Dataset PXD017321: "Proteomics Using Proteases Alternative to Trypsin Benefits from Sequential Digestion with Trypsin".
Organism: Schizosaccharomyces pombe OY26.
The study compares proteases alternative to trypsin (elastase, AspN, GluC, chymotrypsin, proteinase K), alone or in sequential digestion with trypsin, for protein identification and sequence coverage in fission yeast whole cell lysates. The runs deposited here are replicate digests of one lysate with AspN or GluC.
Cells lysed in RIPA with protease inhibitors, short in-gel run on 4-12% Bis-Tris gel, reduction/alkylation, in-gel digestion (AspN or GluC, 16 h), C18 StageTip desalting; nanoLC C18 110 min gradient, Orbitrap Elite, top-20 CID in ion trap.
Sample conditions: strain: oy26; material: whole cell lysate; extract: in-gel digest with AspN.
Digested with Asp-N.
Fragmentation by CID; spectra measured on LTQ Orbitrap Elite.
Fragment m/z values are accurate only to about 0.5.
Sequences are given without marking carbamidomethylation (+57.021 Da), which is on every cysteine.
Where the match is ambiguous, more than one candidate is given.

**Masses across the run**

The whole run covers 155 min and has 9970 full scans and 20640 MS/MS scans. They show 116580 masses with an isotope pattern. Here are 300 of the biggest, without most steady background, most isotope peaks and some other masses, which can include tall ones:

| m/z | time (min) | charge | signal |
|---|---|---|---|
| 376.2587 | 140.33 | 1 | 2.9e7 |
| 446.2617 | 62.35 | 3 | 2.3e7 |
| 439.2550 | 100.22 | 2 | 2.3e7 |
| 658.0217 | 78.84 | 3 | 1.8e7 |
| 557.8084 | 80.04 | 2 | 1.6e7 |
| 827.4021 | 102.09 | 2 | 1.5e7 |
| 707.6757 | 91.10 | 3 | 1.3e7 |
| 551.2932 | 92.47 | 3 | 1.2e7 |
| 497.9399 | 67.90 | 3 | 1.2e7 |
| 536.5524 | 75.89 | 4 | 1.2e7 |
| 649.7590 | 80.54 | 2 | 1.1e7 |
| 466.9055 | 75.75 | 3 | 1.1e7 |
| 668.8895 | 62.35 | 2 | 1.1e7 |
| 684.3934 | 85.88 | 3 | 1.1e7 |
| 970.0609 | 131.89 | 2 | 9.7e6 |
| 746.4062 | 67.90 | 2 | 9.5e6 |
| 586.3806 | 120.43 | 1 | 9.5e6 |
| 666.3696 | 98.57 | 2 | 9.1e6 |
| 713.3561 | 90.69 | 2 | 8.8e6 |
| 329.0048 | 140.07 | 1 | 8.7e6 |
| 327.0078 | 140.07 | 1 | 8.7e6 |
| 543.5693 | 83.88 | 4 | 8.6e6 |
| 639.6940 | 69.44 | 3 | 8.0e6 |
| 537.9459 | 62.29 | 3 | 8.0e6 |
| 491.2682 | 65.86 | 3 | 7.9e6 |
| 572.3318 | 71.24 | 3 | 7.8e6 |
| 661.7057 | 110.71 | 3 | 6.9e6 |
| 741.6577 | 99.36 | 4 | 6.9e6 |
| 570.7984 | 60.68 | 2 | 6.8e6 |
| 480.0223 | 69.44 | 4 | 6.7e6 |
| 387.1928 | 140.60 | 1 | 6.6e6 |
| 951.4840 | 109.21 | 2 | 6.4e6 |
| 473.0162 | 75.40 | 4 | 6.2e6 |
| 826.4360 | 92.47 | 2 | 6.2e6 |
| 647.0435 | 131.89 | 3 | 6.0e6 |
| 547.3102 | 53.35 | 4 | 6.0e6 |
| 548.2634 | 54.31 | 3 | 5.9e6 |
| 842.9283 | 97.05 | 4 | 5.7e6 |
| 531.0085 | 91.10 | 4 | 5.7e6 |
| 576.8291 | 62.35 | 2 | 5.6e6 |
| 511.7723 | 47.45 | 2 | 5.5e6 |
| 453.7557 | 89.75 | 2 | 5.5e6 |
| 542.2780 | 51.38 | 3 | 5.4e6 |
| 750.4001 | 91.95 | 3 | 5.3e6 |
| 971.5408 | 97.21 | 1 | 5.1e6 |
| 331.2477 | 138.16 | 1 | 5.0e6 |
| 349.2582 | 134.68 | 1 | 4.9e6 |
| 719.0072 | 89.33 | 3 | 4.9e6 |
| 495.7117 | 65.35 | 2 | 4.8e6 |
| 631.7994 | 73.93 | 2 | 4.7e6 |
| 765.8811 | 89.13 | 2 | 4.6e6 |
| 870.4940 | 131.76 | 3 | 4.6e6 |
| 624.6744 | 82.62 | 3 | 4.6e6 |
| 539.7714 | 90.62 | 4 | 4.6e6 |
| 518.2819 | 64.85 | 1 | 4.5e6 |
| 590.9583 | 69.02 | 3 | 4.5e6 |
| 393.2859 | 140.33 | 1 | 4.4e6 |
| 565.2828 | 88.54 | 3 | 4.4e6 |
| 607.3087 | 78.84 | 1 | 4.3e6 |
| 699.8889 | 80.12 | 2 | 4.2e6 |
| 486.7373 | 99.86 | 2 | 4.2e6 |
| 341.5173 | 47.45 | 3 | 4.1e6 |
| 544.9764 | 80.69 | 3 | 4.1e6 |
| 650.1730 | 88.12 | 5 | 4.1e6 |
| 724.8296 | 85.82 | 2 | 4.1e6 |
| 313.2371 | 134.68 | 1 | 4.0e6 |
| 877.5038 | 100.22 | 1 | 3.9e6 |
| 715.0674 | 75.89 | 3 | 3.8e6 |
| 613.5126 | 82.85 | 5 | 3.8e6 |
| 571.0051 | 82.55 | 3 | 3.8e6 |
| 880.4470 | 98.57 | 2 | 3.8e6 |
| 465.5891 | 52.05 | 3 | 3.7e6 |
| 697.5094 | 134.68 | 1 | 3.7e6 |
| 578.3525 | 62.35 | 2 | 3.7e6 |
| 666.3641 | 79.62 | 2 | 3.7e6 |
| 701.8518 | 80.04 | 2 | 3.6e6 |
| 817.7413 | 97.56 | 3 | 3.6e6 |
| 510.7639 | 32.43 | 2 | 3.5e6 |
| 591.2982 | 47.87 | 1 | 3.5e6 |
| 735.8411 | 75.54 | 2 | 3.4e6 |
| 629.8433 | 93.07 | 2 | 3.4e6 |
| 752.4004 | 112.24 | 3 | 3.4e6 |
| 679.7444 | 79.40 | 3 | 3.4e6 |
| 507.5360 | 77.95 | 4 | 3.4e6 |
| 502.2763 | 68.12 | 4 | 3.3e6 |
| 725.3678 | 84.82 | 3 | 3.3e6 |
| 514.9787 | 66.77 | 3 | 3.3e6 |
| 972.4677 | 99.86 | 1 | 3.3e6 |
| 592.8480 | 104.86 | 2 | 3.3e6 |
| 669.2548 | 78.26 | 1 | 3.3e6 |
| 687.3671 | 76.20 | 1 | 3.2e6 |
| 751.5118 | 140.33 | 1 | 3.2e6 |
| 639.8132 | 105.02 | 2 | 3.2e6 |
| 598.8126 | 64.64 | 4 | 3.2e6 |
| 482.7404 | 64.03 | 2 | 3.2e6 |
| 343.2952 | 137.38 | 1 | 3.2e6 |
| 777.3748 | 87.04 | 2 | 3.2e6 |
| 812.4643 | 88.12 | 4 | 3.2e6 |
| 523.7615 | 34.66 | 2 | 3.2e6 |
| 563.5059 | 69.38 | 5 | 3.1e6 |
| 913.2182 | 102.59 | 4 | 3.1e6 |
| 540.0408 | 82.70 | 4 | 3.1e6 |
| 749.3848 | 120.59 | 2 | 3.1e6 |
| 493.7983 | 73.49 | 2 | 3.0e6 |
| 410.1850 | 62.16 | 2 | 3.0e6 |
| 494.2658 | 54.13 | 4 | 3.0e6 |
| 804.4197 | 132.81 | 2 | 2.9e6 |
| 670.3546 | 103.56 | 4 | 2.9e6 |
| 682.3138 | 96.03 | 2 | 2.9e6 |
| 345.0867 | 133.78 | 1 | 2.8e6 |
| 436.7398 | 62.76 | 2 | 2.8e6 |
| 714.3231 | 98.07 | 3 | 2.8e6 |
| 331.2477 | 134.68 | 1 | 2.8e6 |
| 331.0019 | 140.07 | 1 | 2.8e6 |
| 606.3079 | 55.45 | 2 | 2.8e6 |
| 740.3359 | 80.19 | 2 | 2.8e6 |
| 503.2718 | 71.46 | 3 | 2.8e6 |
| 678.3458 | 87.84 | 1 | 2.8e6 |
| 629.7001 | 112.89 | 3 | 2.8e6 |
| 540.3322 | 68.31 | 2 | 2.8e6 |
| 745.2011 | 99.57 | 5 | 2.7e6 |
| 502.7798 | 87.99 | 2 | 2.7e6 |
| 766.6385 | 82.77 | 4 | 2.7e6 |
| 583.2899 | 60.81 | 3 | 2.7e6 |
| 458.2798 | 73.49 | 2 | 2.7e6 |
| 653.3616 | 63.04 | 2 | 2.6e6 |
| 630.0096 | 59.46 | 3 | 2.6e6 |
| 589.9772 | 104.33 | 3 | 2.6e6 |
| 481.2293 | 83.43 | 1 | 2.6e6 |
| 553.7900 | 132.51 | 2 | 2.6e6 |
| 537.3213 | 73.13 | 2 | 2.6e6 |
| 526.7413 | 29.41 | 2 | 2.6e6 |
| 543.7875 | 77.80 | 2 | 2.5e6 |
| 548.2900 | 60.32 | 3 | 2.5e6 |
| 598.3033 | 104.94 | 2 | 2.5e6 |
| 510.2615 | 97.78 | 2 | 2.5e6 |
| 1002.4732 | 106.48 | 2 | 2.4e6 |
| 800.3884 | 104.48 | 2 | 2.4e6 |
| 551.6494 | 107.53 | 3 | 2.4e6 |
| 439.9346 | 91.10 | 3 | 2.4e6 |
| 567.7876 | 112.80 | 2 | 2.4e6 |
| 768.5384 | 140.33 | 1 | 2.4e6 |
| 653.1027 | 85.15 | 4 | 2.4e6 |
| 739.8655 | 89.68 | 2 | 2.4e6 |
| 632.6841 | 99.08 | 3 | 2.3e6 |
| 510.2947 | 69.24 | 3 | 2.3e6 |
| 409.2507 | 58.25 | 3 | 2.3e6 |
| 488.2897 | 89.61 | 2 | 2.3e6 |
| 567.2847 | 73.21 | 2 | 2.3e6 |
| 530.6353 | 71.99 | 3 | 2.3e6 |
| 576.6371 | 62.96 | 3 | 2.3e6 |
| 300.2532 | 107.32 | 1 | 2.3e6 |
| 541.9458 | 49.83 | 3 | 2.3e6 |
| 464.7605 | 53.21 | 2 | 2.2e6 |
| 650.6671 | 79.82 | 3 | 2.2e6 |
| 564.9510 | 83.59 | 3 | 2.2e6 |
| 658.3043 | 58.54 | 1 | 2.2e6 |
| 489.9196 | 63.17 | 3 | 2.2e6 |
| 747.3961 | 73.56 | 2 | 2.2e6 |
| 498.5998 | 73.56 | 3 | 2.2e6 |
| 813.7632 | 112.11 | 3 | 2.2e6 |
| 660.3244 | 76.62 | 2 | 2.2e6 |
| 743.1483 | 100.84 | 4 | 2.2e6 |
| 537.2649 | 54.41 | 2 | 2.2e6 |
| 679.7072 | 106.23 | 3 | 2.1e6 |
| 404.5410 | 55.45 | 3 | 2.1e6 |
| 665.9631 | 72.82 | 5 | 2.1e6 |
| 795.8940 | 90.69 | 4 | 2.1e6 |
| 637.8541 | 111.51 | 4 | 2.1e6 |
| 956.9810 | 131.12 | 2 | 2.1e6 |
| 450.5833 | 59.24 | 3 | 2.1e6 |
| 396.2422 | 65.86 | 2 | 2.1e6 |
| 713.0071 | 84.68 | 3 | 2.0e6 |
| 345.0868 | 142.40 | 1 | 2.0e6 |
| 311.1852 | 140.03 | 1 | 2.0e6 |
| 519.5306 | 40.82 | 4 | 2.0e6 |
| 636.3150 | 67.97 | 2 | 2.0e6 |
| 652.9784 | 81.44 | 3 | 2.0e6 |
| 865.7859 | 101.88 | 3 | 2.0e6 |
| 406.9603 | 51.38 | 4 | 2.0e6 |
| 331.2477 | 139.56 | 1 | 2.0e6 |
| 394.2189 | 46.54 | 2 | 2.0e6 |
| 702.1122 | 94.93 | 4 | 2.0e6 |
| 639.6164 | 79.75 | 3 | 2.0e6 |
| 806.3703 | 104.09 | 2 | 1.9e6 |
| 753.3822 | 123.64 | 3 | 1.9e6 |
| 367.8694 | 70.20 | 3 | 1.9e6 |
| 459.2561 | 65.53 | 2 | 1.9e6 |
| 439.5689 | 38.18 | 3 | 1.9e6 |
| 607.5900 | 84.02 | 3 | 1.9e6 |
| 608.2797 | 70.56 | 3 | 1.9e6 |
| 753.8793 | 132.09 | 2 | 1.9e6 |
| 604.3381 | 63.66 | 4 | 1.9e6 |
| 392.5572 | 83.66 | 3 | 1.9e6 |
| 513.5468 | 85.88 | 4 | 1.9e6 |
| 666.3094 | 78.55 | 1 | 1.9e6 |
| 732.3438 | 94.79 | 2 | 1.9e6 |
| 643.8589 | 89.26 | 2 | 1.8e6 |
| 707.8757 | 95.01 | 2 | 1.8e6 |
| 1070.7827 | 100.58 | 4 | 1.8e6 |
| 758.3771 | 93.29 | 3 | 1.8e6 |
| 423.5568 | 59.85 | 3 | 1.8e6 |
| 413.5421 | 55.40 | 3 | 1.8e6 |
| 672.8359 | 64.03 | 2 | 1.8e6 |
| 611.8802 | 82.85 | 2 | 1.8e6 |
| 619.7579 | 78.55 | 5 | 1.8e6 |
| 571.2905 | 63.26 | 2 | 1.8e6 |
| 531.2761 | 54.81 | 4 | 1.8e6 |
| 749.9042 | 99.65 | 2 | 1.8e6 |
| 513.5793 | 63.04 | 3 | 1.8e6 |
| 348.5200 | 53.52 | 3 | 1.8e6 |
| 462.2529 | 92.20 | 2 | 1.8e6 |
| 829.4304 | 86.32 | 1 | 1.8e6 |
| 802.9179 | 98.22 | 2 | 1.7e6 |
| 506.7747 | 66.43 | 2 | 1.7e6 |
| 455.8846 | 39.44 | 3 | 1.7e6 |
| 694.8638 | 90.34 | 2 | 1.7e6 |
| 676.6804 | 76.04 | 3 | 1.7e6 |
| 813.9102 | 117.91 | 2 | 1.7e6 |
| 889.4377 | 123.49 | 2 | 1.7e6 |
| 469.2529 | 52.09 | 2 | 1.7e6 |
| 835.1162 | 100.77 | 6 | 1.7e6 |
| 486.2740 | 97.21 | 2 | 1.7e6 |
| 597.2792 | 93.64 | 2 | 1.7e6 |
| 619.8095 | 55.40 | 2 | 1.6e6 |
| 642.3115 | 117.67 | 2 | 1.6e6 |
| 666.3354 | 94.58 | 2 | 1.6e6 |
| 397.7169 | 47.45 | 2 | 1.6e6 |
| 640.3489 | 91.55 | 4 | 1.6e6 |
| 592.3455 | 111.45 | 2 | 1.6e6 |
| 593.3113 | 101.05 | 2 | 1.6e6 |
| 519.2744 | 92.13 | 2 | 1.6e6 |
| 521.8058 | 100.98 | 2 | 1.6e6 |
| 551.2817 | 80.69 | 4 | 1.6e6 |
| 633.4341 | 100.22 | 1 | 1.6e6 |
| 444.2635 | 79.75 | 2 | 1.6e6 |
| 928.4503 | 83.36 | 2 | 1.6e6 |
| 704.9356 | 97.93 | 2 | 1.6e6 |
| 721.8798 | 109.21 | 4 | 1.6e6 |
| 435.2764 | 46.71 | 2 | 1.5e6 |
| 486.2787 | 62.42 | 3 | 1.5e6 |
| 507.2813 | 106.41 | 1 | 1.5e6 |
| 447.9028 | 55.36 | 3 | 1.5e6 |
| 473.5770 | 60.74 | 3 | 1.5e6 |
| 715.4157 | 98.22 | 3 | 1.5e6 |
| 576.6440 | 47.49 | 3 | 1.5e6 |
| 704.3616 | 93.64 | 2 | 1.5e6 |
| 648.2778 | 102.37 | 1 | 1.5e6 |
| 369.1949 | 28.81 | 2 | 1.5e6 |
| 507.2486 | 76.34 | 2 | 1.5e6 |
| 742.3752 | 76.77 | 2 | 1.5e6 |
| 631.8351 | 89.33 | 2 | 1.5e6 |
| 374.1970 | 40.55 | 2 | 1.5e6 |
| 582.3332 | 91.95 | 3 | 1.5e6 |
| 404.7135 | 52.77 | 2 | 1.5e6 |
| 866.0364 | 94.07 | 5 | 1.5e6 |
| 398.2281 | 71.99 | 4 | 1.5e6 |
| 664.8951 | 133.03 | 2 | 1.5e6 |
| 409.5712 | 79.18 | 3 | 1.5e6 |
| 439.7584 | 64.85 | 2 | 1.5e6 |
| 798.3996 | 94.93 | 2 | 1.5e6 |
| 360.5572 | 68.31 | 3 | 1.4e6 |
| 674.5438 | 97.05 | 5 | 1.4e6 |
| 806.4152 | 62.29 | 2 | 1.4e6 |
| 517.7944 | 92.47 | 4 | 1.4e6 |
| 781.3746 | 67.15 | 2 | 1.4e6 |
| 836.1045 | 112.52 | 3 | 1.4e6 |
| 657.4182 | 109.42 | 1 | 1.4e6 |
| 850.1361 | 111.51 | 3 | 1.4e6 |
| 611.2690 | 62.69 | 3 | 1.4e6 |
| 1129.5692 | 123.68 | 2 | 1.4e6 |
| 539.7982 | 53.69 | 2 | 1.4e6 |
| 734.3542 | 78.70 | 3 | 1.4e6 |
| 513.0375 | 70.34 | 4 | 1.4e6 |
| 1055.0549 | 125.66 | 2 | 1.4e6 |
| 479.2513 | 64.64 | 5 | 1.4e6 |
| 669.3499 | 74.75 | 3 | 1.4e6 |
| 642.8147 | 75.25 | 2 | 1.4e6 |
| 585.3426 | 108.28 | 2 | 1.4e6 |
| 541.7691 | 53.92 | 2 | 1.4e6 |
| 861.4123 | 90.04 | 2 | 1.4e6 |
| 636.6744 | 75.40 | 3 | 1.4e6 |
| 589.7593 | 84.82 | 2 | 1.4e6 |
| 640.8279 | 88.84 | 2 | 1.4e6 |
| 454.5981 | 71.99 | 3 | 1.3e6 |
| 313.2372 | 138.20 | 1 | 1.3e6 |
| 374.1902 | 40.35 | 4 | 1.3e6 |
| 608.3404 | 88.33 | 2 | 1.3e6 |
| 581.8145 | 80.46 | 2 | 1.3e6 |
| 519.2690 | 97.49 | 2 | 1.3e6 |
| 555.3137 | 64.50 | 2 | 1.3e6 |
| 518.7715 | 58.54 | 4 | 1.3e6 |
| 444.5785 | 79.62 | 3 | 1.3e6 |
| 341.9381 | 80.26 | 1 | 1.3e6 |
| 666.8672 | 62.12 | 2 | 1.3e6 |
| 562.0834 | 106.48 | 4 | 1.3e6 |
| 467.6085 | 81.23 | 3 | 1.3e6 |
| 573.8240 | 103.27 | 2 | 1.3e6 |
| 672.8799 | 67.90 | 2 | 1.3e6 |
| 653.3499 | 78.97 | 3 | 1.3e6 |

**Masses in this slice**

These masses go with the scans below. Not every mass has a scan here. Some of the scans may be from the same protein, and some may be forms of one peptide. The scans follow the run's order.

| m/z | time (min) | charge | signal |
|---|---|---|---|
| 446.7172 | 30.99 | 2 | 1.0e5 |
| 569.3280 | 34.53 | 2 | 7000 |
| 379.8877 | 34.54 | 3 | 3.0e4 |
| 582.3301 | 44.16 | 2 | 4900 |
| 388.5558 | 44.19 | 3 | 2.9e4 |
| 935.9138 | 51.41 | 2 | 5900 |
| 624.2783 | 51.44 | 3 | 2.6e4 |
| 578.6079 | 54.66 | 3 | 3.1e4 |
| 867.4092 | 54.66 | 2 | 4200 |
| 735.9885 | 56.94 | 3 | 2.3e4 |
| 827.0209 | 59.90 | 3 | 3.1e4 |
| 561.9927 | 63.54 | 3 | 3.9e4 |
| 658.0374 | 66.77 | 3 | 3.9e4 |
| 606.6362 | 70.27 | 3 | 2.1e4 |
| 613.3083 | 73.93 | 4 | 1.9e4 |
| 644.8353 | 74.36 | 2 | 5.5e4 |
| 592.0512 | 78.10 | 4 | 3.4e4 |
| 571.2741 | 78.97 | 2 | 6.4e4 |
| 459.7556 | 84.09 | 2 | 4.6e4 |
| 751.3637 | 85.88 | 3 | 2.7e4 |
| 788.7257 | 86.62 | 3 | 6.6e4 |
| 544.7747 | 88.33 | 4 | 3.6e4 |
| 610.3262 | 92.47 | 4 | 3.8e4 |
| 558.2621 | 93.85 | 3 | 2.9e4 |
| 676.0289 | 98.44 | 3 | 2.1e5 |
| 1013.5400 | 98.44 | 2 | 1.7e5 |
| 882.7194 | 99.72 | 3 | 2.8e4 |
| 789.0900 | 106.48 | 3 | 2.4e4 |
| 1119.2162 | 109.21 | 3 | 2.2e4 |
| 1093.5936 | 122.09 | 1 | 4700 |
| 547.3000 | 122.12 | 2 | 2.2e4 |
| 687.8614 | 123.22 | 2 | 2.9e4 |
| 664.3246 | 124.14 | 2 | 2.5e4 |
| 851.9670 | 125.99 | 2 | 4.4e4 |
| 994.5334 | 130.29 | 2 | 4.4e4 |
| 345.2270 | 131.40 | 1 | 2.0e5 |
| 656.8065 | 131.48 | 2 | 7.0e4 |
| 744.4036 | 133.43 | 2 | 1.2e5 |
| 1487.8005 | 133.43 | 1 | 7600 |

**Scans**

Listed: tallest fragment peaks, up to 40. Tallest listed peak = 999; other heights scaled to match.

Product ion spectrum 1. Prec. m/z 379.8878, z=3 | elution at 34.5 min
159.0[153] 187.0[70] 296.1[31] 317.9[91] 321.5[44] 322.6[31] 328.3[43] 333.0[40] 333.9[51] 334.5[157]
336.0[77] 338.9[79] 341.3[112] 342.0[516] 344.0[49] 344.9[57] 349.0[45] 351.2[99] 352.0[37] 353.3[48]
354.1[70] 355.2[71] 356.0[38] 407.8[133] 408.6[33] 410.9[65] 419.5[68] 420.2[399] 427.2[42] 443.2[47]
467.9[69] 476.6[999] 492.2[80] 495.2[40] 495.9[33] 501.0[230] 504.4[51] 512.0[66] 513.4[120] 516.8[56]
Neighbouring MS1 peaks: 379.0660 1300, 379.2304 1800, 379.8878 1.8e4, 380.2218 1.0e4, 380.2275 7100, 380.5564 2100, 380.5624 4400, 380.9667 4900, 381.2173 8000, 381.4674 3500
Fragment annotation:
476.6: y7++
342.0: y8+++
420.2: y6++
159.0: a2+
317.9: y7+++
492.2: b8++
187.0: b2+
Likeliest peptide: DAIERLKRH
How sure: 0.95

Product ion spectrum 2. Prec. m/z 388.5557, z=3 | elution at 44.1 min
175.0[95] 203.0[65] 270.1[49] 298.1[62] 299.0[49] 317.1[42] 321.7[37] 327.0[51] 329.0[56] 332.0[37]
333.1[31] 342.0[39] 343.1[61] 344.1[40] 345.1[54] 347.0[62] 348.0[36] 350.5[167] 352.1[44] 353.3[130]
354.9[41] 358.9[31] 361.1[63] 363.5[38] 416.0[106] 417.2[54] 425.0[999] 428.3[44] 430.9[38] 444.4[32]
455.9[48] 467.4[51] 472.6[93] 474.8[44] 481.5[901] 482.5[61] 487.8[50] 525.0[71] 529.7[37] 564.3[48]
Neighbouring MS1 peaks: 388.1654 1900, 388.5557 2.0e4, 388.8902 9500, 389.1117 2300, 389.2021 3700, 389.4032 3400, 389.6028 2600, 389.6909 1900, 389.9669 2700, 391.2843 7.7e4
Fragment annotation:
425.0: y7++
481.5: y8++
350.5: y9+++
175.0: a2+
203.0: b2+
564.3: y4+
Likeliest peptide: DSIGKVFNRK
How sure: 0.99

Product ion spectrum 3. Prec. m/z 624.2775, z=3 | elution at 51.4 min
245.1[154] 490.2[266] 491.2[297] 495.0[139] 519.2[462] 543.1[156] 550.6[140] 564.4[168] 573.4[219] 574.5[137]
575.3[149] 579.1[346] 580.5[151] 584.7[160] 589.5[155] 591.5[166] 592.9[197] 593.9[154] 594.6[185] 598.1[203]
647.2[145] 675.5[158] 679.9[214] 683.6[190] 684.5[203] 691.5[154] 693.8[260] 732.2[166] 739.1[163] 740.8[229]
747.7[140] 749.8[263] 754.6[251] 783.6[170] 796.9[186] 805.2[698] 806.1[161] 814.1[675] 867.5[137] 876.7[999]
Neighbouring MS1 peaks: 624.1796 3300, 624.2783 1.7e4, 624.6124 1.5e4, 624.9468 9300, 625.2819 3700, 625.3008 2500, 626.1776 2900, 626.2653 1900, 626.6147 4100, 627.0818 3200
Fragment annotation:
876.7: b14++
805.2: y6+
814.1: y13++
490.2: b8++
749.8: y12++
806.1: y6+ iso1
543.1: y13+++
245.1: b2+
691.5: y5+
747.7: b12++
867.5: b14-H2O++
Likeliest peptide: DEEGRTYQSNWQKET
How sure: 0.99

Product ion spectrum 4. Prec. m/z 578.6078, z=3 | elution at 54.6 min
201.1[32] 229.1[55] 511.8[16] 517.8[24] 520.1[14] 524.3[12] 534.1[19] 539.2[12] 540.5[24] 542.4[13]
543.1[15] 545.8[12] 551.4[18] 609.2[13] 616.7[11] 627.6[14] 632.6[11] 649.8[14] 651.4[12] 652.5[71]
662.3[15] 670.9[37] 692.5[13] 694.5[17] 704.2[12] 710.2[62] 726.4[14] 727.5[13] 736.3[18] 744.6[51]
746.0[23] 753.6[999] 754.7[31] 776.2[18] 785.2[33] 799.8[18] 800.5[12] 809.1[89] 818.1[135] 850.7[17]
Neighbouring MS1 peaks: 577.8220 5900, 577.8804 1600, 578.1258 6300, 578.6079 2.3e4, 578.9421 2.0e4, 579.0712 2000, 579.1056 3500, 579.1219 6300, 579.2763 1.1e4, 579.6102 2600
Fragment annotation:
753.6: y14++
818.1: y15++
809.1: y15-H2O++
652.5: y12++
710.2: y13++
229.1: b2+
744.6: y14-H2O++
785.2: b15++
201.1: a2+
Likeliest peptide: VESDSSGIVRHSQGEF
How sure: 0.99

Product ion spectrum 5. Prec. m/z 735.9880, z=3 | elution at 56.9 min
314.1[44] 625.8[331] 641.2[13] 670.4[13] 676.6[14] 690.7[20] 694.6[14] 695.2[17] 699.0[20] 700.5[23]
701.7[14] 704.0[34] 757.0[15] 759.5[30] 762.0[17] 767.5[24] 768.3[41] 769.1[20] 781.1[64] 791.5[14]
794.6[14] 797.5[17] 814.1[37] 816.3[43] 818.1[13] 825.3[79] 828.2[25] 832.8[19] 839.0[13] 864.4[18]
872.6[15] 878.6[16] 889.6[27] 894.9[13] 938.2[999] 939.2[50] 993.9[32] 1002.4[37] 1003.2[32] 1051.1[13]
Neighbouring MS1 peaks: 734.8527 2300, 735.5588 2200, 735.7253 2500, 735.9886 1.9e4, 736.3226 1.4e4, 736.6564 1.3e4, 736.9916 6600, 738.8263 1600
Fragment annotation:
938.2: y16++
625.8: y16+++
314.1: b3-H2O+
768.3: y13++
704.0: y12++
759.5: y13-H2O++
889.6: y15++
Likeliest peptide: DSEPELEEEEEVGSNEKKE
How sure: 0.90

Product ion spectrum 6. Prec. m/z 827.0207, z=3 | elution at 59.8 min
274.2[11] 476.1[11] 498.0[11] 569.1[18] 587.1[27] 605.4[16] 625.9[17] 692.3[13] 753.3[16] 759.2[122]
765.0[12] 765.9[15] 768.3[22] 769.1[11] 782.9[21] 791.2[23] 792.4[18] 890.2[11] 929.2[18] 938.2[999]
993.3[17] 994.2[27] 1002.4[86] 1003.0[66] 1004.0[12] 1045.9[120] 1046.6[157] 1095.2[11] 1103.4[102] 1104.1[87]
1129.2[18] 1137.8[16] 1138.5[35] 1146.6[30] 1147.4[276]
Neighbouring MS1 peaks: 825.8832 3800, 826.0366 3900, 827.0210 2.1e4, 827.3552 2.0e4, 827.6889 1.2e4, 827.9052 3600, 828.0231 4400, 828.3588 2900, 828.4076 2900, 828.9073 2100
Fragment annotation:
938.2: y16++
1147.4: y20++
759.2: y20-H2O+++ or y13-H2O++
1045.9: y18++
1103.4: y19++
1002.4: y17++ or y9-NH3+
587.1: b6-H2O+
791.2: y7+
768.3: y13++
Likeliest peptide: DASDSEPELEEEEEVGSNEKKE
How sure: 0.90

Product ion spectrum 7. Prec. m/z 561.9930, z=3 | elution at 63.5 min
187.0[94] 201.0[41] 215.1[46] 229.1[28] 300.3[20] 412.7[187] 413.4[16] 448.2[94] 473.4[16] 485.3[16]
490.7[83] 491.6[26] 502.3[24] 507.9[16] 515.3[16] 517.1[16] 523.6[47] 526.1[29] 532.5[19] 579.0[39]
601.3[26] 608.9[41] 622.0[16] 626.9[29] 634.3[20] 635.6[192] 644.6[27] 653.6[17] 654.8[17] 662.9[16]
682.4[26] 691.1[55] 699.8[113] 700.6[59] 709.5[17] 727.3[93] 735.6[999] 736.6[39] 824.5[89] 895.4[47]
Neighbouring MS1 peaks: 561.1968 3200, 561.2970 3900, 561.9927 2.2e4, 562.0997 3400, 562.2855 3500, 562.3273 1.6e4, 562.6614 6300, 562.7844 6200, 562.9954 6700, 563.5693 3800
Fragment annotation:
735.6: y13++
635.6: y11++
699.8: y12++
187.0: a2+
490.7: y13+++
215.1: b2+
579.0: y10++
229.1: y2-NH3+
502.3: y4+
Likeliest peptide: DVAEIKLGENIQKVK
How sure: 0.99

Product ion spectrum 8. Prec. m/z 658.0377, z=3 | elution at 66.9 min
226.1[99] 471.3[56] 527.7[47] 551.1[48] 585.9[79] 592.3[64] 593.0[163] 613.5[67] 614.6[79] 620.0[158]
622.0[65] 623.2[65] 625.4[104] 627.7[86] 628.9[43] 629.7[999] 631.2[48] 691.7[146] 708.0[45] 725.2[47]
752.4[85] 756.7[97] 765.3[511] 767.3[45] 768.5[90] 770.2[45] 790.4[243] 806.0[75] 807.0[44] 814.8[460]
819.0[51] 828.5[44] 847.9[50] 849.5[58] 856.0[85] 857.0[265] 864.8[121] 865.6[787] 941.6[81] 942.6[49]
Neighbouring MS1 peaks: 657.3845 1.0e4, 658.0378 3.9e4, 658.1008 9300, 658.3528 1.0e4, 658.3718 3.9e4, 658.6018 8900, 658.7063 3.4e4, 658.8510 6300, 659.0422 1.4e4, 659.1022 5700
Fragment annotation:
765.3: y14++
814.8: y15++
620.0: y17+++
691.7: y13++
864.8: y16++
226.1: b2-H2O+
768.5: b14-H2O++
856.0: y16-H2O++
941.6: y9+
471.3: y9++
819.0: b15-H2O++
942.6: y9+ iso1
Likeliest peptide: DKTVFVNNLPARVVTNKG
How sure: 0.90

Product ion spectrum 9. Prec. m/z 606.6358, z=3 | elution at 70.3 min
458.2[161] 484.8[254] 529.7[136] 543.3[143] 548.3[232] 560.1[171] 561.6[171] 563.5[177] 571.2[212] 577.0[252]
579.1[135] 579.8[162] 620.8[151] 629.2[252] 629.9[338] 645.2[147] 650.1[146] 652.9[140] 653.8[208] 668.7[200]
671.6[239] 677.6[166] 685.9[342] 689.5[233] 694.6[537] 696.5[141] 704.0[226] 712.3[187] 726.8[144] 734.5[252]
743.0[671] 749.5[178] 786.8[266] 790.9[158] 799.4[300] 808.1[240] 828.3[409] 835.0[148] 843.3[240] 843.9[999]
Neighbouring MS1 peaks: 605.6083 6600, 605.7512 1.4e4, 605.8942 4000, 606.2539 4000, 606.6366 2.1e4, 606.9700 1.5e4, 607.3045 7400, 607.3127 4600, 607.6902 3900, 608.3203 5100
Fragment annotation: no assignments
Likeliest peptide: not identified

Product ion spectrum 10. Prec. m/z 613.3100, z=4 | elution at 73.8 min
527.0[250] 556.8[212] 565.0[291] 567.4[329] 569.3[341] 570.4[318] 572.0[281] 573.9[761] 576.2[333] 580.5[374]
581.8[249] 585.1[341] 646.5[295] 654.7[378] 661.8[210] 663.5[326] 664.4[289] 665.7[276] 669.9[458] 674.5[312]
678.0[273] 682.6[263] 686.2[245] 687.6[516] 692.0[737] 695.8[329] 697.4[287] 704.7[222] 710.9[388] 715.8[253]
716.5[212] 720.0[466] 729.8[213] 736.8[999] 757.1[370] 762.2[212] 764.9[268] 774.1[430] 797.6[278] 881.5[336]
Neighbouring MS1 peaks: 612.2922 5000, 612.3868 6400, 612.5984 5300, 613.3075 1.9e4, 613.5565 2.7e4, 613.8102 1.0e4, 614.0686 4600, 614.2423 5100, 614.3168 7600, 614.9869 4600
Fragment annotation:
720.0: b12++
757.1: y13++
663.5: b11++
527.0: b9++
Likeliest peptide: DKWSGHNLNSWLGKKTESSYL
How sure: 0.98

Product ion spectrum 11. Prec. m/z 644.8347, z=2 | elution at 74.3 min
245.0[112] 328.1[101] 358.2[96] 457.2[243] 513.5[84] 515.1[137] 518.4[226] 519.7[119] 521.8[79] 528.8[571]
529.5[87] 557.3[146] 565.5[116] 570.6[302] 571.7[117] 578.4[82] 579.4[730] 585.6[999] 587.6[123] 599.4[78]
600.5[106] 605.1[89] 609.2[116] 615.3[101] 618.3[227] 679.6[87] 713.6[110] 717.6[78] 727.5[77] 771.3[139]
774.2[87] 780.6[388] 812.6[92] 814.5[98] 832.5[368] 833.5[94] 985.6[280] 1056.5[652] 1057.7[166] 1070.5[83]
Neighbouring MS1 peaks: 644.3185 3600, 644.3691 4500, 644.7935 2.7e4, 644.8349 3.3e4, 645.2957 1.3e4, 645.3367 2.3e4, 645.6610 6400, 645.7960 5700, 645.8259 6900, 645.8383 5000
Fragment annotation:
585.6: b11++
1056.5: b10+
528.8: b10++
832.5: y8+
985.6: b9+
457.2: b4+
1057.7: b10+ iso1
587.6: y11++
245.0: b2+
814.5: y8-H2O+
358.2: b3+
833.5: y8+ iso1
578.4: y11-H2O++
717.6: y7+
Likeliest peptide: DEIVDDKAVAIT
How sure: 0.99

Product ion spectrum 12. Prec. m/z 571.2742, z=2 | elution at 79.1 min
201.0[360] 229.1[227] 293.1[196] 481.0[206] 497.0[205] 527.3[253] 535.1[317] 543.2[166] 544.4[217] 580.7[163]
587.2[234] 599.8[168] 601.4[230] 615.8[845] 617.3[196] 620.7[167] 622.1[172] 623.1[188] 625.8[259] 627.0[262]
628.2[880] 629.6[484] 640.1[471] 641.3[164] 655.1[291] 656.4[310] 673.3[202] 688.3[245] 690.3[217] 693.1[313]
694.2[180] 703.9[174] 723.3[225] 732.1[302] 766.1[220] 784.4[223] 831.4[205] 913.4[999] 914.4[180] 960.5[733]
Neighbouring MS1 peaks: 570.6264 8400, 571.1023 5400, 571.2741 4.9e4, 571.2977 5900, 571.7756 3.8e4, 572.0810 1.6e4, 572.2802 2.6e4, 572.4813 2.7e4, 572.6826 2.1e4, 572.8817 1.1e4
Fragment annotation:
913.4: y7+
960.5: b8+
201.0: a2+
656.4: y5+
587.2: b5+
229.1: b2+
784.4: y6+
831.4: b7+
293.1: y2-H2O+
914.4: y7+ iso1
Likeliest peptide: DIEKTPFEY
How sure: 0.99

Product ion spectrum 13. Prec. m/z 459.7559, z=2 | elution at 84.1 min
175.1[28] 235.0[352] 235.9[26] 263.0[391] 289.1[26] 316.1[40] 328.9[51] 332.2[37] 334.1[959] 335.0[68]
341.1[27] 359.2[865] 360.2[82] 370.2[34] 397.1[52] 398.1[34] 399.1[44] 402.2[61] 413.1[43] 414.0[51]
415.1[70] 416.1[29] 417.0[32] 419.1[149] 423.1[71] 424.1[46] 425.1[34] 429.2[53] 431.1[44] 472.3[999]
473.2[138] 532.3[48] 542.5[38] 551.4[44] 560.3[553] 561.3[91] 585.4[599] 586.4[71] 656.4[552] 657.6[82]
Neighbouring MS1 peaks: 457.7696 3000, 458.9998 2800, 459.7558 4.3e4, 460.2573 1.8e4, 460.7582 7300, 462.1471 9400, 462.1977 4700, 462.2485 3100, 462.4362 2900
Fragment annotation:
472.3: y4+
334.1: b3+
359.2: y3+
585.4: y5+
560.3: b5+
656.4: y6+
263.0: b2+
235.0: a2+
419.1: a4+
473.2: y4+ iso1
561.3: b5+ iso1
360.2: y3+ iso1
657.6: y6+ iso1
586.4: y5+ iso1
402.2: y7++
429.2: b4-H2O+
532.3: a5+
316.1: b3-H2O+
175.1: y1+
Likeliest peptide: DFALIPSR
How sure: 0.99

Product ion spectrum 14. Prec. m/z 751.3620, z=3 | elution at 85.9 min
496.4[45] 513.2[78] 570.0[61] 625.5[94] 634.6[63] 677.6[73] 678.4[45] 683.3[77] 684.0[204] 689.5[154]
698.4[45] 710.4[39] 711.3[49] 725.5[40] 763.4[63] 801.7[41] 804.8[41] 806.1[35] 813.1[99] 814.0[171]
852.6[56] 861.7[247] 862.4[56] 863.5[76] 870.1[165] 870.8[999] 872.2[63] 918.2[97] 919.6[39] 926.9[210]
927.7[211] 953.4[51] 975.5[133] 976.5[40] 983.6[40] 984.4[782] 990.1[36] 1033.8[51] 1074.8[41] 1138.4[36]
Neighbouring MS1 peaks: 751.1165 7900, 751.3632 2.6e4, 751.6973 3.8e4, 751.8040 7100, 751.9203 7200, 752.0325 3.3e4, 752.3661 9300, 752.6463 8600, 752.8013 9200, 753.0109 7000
Fragment annotation:
870.8: y16++
984.4: y18++
926.9: y17++
684.0: y12++
689.5: y19+++
918.2: y17-H2O++
625.5: y11-H2O++
513.2: b5+
634.6: y11++
570.0: y10++
1033.8: y19++
711.3: b7-NH3+
710.4: b7-H2O+
Likeliest peptide: DAVNINTGTVEPLHMYGVANH
How sure: 0.90

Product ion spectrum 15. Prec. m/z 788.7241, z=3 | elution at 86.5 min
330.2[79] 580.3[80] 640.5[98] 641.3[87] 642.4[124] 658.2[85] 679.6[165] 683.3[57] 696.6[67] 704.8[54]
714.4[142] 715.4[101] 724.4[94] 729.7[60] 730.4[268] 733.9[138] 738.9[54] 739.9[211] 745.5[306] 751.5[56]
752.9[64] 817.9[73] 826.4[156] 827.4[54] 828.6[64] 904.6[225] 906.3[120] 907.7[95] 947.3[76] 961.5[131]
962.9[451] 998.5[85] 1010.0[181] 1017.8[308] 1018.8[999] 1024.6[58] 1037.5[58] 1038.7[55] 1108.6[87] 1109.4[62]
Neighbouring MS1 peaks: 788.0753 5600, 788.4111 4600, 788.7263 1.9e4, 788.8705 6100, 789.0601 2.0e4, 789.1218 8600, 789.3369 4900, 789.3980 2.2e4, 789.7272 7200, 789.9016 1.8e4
Fragment annotation:
1017.8: b17++
745.5: b19+++
826.4: b14++
714.4: y6+
961.5: b16++
906.3: b8+
907.7: y15++
330.2: y3+
729.7: y12++
1037.5: b9+
Likeliest peptide: DAIHNELIMNEEQIRNNPTL
How sure: 0.90

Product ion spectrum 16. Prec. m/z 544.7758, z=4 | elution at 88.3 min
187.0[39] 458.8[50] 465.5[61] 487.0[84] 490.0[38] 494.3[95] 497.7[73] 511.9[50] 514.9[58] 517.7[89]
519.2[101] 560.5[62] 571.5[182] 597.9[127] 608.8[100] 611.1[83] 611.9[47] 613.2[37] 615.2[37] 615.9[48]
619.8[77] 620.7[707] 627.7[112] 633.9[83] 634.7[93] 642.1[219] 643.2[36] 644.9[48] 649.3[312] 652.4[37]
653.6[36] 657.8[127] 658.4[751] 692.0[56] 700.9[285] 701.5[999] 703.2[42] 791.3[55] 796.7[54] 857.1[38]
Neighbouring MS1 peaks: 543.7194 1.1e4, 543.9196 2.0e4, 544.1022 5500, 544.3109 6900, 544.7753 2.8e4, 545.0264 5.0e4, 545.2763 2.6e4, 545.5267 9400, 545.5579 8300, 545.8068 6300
Fragment annotation:
658.4: b15+++
620.7: b14+++
571.5: b13+++
611.1: b5+
187.0: y2-H2O+
Likeliest peptide: DYGFKYRRFLPHMFLEG
How sure: 0.90

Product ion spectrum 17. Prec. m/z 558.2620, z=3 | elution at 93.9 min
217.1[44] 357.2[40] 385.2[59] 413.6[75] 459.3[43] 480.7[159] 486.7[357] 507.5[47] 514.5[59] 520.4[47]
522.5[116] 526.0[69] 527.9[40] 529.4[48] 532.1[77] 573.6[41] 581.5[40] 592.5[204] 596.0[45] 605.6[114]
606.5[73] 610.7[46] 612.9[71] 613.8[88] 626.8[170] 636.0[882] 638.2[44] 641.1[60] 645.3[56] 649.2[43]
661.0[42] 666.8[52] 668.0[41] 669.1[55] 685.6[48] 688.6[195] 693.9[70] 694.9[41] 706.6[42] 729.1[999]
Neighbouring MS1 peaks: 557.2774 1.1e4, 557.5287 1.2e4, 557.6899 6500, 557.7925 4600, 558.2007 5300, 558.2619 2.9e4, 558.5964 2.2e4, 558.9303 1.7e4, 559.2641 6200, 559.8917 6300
Fragment annotation:
729.1: y11++
636.0: y10++
486.7: y11+++
592.5: y9++
626.8: y10-H2O++
385.2: b3-H2O+
217.1: b2+
Likeliest peptide: DTWSDNELRTWLH
How sure: 0.99

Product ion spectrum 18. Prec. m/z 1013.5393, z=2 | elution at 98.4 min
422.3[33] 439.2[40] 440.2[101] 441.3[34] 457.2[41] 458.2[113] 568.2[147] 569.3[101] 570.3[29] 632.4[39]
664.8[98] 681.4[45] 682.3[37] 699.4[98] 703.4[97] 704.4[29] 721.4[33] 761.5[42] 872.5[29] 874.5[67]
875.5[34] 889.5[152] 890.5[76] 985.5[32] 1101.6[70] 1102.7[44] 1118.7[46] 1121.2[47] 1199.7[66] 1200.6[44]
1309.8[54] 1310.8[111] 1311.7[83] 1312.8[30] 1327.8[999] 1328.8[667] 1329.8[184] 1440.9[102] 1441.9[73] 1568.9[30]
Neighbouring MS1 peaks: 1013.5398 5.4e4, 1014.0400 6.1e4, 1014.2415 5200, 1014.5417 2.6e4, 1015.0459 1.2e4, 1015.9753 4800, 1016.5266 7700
Fragment annotation:
1327.8: y11+
1328.8: y11+ iso1
889.5: y7+
568.2: b5-H2O+
458.2: b4+
1310.8: y11-NH3+
1440.9: y12+
440.2: b4-H2O+
699.4: b6+
664.8: y11++
703.4: y6+
1311.7: y11-NH3+ iso1
890.5: y7+ iso1
1441.9: y12+ iso1
1101.6: y9+
1309.8: y11-H2O+
681.4: b6-H2O+
1102.7: y9+ iso1
632.4: y5+
985.5: y8-NH3+
1568.9: y13+
704.4: y6+ iso1
872.5: y7-NH3+
Likeliest peptide: [Acetyl]-SLNTQIPEVLWAQRSNK
How sure: 0.90

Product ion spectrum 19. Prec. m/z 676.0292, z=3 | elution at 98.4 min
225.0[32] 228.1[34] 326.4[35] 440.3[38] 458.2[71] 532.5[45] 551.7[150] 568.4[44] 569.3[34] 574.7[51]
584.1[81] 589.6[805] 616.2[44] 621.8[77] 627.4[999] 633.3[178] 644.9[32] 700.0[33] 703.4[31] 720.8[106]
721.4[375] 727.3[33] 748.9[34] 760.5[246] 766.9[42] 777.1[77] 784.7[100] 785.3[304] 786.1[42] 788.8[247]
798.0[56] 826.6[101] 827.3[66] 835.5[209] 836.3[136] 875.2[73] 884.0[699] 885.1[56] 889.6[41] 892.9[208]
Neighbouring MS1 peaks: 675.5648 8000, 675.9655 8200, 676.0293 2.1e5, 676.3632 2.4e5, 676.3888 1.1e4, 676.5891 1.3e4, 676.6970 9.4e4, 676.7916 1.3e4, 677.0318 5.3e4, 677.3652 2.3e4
Same neutral mass as scan 18, at another charge and at about the same time. The peaks in common include that scan's b4+, y6+ and y7+.
Fragment annotation:
721.4: y12++
785.3: y13++
835.5: y14++
892.9: y15++
633.3: y16+++
551.7: y9++ or y14-H2O+++
826.6: y14-H2O++
458.2: b4+
616.2: y10++
889.6: y7+
440.3: b4-H2O+
225.0: b2-H2O+
703.4: y6+
Likeliest peptide: [Acetyl]-SLNTQIPEVLWAQRSNK
How sure: 0.99

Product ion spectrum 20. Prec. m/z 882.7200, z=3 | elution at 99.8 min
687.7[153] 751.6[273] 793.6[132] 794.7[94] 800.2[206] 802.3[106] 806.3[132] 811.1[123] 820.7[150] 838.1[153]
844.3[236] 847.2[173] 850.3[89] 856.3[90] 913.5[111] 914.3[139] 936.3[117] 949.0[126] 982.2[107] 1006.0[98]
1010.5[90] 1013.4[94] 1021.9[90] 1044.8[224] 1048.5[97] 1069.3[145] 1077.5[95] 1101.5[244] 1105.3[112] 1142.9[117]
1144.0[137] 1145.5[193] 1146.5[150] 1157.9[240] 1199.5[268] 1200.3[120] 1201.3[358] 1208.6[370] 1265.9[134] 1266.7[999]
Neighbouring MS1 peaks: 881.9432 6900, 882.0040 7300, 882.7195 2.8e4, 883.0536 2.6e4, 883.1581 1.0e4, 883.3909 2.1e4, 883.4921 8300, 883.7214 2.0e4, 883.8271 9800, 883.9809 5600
Fragment annotation:
751.6: b12++
800.2: b13++
1145.5: y12+
1146.5: y12+ iso1
802.3: y9-H2O+
1006.0: b17++
1048.5: y11+
Likeliest peptide: DRWVDEDEQEAQPEVSPFGAGGMP
How sure: 0.90

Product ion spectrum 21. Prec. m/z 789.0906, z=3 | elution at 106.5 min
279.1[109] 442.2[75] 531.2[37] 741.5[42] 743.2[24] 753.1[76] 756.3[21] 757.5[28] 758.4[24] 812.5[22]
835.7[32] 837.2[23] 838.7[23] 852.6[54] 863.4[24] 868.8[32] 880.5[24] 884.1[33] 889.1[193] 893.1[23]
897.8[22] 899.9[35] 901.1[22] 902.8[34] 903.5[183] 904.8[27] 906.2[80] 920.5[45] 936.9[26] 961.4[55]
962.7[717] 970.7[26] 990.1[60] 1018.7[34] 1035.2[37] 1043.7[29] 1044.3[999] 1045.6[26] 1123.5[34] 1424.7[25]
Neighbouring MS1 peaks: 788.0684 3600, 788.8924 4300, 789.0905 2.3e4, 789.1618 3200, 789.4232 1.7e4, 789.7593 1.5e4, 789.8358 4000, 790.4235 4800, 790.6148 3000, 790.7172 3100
Fragment annotation:
1044.3: b19++
962.7: b18++
279.1: y2+
906.2: b17++
442.2: y3+
990.1: y17++
920.5: y7-H2O+
1035.2: b19-H2O++
Likeliest peptide: DSAIIGPWKSGTTLRNLIYPY
How sure: 0.90

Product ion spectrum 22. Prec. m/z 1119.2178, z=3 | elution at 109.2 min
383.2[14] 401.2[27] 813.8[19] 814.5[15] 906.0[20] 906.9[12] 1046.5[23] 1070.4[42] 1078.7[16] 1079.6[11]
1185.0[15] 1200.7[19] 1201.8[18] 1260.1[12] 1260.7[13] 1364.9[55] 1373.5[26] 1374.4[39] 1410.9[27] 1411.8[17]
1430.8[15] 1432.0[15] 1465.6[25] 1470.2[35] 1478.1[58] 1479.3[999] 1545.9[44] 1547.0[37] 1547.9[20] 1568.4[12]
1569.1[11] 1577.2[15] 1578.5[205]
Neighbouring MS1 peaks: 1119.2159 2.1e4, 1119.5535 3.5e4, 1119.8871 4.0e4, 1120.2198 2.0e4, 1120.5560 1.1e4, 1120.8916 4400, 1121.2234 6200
Fragment annotation:
1478.1: b26++
1545.9: b13+
1547.0: b13+ iso1
401.2: y4+
1373.5: b24++
906.0: y17++
Likeliest peptide: DIPFSRPILEFDDPSPETVHPEPEPIPTPS
How sure: 0.90

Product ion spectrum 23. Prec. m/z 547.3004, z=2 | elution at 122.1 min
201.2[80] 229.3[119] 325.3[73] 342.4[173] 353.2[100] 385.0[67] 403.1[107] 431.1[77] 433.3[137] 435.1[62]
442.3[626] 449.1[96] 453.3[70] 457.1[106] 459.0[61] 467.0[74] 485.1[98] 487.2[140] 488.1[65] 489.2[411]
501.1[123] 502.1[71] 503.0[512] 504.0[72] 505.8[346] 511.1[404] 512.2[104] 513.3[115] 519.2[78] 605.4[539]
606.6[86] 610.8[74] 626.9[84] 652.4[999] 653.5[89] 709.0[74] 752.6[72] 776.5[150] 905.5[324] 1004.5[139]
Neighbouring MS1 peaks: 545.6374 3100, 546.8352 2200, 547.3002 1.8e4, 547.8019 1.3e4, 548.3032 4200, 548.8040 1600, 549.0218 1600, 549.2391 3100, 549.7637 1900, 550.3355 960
Fragment annotation:
652.4: b5+
442.3: y5+
605.4: y6+
489.2: b4+
905.5: b8+
342.4: b3+
1004.5: b9+
229.3: b2+
653.5: b5+ iso1
201.2: a2+
325.3: b3-NH3+
752.6: y7+
Likeliest peptide: DILFYGPVVA
How sure: 0.99

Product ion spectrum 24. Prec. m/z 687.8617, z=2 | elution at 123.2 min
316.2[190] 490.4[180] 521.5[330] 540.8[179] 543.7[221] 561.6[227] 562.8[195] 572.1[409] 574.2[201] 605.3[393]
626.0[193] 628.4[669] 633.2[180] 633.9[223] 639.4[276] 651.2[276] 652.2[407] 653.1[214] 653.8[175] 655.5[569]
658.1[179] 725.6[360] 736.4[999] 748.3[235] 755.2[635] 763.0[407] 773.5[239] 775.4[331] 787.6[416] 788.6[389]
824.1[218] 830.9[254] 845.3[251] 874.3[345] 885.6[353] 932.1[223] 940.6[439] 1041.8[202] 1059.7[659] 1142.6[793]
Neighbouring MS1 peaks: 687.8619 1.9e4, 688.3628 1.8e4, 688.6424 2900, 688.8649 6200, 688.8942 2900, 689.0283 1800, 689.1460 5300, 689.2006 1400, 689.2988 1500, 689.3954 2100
Fragment annotation:
736.4: y7+
1142.6: b11+
1059.7: y10+
885.6: b8+
639.4: b6+
316.2: b3+
490.4: y5+
Likeliest peptide: DVTPPEFVSGLIT
How sure: 0.90

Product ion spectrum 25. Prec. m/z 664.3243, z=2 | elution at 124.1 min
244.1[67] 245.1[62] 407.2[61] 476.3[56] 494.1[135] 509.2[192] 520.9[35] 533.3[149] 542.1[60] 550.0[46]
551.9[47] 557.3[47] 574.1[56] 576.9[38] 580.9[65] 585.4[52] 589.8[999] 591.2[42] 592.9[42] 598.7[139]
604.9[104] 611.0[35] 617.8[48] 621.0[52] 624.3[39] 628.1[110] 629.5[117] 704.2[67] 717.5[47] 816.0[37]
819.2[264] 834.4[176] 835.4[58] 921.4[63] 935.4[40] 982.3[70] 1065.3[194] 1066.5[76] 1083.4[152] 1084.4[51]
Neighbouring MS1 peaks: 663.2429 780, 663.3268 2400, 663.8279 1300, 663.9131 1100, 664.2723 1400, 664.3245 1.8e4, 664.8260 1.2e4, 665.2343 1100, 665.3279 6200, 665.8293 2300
Fragment annotation:
819.2: b7+
1065.3: b9-H2O+
509.2: y4+
834.4: y7+
1083.4: b9+
494.1: b4+
982.3: b8+
704.2: b6+
244.1: b2+
921.4: y8+
245.1: y2+
407.2: b3+
835.4: y7+ iso1
574.1: b5-NH3+
1084.4: b9+ iso1
591.2: b5+
624.3: y5+
Likeliest peptide: DQYSPLDYTIL
How sure: 0.99

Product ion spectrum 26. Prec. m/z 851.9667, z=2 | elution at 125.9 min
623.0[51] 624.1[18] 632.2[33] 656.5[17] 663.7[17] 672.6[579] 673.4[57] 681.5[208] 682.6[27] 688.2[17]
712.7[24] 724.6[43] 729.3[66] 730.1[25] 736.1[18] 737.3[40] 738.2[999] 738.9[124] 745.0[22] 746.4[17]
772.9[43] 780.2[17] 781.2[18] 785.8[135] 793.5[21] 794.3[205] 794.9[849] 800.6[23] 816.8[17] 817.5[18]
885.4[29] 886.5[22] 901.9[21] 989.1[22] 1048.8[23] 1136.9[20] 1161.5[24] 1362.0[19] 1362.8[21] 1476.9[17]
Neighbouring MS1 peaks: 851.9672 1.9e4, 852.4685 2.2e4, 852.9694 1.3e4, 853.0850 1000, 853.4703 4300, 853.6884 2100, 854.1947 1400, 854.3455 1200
Fragment annotation:
738.2: b13++
672.6: b12-H2O++
681.5: b12++
794.3: y14++ or b14++
785.8: y14-H2O++ or b14-H2O++
737.3: y13++
885.4: b8+
1161.5: b10+
1048.8: b9+
800.6: y7-H2O+
Likeliest peptide: DDAEKNVIYLTVLIP
How sure: 0.99

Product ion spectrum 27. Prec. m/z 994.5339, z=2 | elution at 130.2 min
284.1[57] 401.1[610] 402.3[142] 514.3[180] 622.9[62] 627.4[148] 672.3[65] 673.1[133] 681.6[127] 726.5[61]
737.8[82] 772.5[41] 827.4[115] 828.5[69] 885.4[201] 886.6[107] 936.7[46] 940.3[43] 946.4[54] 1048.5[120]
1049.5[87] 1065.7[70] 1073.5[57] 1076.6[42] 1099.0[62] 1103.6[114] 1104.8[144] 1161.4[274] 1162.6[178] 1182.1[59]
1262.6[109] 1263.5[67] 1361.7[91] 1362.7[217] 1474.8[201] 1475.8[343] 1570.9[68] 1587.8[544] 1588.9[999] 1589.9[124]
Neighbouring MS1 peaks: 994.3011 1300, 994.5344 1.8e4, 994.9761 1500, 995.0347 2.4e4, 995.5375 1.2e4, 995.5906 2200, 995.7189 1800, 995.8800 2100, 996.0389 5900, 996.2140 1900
Against scan 26, this peptide measures about 285.13 Da heavier. The peaks in common include that scan's b8+, b9+, b10+, b12++ and b13++.
Fragment annotation:
401.1: y4+
1587.8: b14+
1161.4: b10+
885.4: b8+
1474.8: b13+
514.3: y5+
1162.6: b10+ iso1
627.4: y6+
402.3: y4+ iso1
681.6: b12++
1048.5: b9+
827.4: y8+
1103.6: y10+
1262.6: b11+
1361.7: b12+
1049.5: b9+ iso1
737.8: b13++
828.5: y8+ iso1
1570.9: b14-NH3+
1263.5: b11+ iso1
672.3: b12-H2O++
622.9: b11-H2O++
726.5: y7+
284.1: b3-H2O+
772.5: b7+
Likeliest peptide: DDAEKNVIYLTVLIPDAV
How sure: 0.99

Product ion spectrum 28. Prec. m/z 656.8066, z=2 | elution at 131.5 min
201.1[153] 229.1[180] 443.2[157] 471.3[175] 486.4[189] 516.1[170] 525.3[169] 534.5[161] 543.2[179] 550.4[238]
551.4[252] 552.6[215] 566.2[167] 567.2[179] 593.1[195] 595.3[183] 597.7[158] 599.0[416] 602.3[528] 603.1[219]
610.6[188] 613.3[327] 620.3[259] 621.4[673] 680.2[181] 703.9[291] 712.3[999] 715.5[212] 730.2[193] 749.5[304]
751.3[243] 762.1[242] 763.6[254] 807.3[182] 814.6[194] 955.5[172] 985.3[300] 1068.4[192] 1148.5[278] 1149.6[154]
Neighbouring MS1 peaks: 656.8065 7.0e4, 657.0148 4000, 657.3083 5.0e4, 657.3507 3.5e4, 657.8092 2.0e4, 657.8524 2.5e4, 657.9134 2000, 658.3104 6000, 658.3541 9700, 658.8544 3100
Fragment annotation:
985.3: y9+
551.4: y5+
751.3: y7+
680.2: y6+
229.1: b2+
201.1: a2+
Likeliest peptide: DLVSFAEEAANF
How sure: 0.50

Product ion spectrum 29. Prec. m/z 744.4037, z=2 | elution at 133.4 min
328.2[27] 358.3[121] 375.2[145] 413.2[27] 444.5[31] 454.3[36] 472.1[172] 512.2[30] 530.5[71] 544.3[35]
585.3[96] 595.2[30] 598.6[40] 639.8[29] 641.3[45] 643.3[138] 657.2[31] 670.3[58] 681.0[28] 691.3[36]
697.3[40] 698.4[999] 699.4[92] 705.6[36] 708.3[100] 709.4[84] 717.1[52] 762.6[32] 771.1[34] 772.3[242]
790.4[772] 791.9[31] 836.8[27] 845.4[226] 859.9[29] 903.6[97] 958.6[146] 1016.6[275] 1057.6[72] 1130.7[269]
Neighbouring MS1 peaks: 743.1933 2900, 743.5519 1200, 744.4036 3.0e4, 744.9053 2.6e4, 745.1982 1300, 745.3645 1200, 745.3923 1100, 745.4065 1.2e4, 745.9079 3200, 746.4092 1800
Fragment annotation:
698.4: y6+
790.4: b7+
1016.6: b9+
1130.7: b10+
772.3: b7-H2O+
845.4: y7+
472.1: y4+
958.6: y8+
643.3: b6+
358.3: y3+
903.6: b8+
585.3: y5+
699.4: y6+ iso1
1057.6: y9+
454.3: y4-H2O+
512.2: b5-H2O+
413.2: b4-H2O+
Likeliest peptide: DESVVLFLLNPEL
How sure: 0.99

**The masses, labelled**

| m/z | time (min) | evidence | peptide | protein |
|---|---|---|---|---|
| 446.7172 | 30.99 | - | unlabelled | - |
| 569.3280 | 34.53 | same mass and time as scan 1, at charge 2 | DAIERLKRH | ish1 |
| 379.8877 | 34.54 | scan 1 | DAIERLKRH | ish1 |
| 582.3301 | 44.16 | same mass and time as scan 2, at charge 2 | DSIGKVFNRK | ish1 |
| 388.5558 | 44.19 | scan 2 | DSIGKVFNRK | ish1 |
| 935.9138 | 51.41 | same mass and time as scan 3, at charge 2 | DEEGRTYQSNWQKET | SPBC3D6.13c |
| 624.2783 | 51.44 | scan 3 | DEEGRTYQSNWQKET | SPBC3D6.13c |
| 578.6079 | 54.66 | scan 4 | VESDSSGIVRHSQGEF | gcn3 |
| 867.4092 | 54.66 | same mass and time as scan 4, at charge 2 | VESDSSGIVRHSQGEF | gcn3 |
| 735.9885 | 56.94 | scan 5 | DSEPELEEEEEVGSNEKKE | wos2 |
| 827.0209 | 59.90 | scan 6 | DASDSEPELEEEEEVGSNEKKE | wos2 |
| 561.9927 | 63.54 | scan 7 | DVAEIKLGENIQKVK | ish1 |
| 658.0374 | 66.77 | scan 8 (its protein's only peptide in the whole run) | DKTVFVNNLPARVVTNKG | nop12 (rests on one peptide) |
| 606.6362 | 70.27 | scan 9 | unlabelled | - |
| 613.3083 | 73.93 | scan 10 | DKWSGHNLNSWLGKKTESSYL | ish1 |
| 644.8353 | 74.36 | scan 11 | DEIVDDKAVAIT | ags1 |
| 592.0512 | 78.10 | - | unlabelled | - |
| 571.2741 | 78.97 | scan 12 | DIEKTPFEY | ags1 |
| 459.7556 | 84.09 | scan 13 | DFALIPSR | ags1 (or a close relative) |
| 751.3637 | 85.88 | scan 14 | DAVNINTGTVEPLHMYGVANH | ags1 |
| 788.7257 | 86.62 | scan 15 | DAIHNELIMNEEQIRNNPTL | gcn3 |
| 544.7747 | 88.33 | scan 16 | DYGFKYRRFLPHMFLEG | ags1 |
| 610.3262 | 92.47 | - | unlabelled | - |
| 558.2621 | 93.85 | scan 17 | DTWSDNELRTWLH | ish1 |
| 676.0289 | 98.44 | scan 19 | [Acetyl]-SLNTQIPEVLWAQRSNK | wos2 |
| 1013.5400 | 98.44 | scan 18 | [Acetyl]-SLNTQIPEVLWAQRSNK | wos2 |
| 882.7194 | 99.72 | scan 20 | DRWVDEDEQEAQPEVSPFGAGGMP | wos2 |
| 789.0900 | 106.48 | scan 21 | DSAIIGPWKSGTTLRNLIYPY | ags1 |
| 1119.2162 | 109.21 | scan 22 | DIPFSRPILEFDDPSPETVHPEPEPIPTPS | gcn3 |
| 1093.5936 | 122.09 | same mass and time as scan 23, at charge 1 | DILFYGPVVA | ish1 |
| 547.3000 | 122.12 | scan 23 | DILFYGPVVA | ish1 |
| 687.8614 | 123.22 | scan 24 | DVTPPEFVSGLIT | gcn3 |
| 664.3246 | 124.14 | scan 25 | DQYSPLDYTIL | ags1 (or a close relative) |
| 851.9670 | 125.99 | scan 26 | DDAEKNVIYLTVLIP | wos2 |
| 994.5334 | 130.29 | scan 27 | DDAEKNVIYLTVLIPDAV | wos2 |
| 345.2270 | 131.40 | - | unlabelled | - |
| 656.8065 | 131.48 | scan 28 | DLVSFAEEAANF (uncertain) | SPBC3D6.13c, if the peptide is right |
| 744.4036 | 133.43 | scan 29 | DESVVLFLLNPEL | SPBC3D6.13c |
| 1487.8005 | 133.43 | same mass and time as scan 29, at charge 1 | DESVVLFLLNPEL | SPBC3D6.13c |

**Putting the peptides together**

- Scans 1, 2, 7, 10, 17 and 23: 6 peptides of Stress response protein ish1 (ish1, Q9Y7X6). These scans cover residues 71-91, 188-200, 590-618 and 642-656 of its 684 residues.
- Scans 3 and 29: 2 peptides of Uncharacterized protein C3D6.13c (SPBC3D6.13c, P87178). These scans cover residues 506-518 and 537-551 of its 726 residues. Scan 28 may belong here too.
- Scans 4, 15, 22 and 24: 4 peptides of Translation initiation factor eIF2B subunit alpha (gcn3, Q9USP0). These scans cover residues 2-17 and 259-321 of its 341 residues.
- Scans 5, 6, 18, 19, 20, 26 and 27: 6 peptides of Protein wos2 (wos2, Q11118). These scans cover residues 2-36, 115-138 and 165-186 of its 186 residues.
- Scans 11, 12, 13, 14, 16, 21 and 25: 7 peptides of Cell wall alpha-1,3-glucan synthase ags1 (ags1, Q9USK8). These scans cover residues 87-95, 141-151, 442-462, 662-682, 940-956, 1397-1408 and 1517-1524 of its 2410 residues. 2 of the peptides could also come from a close relative.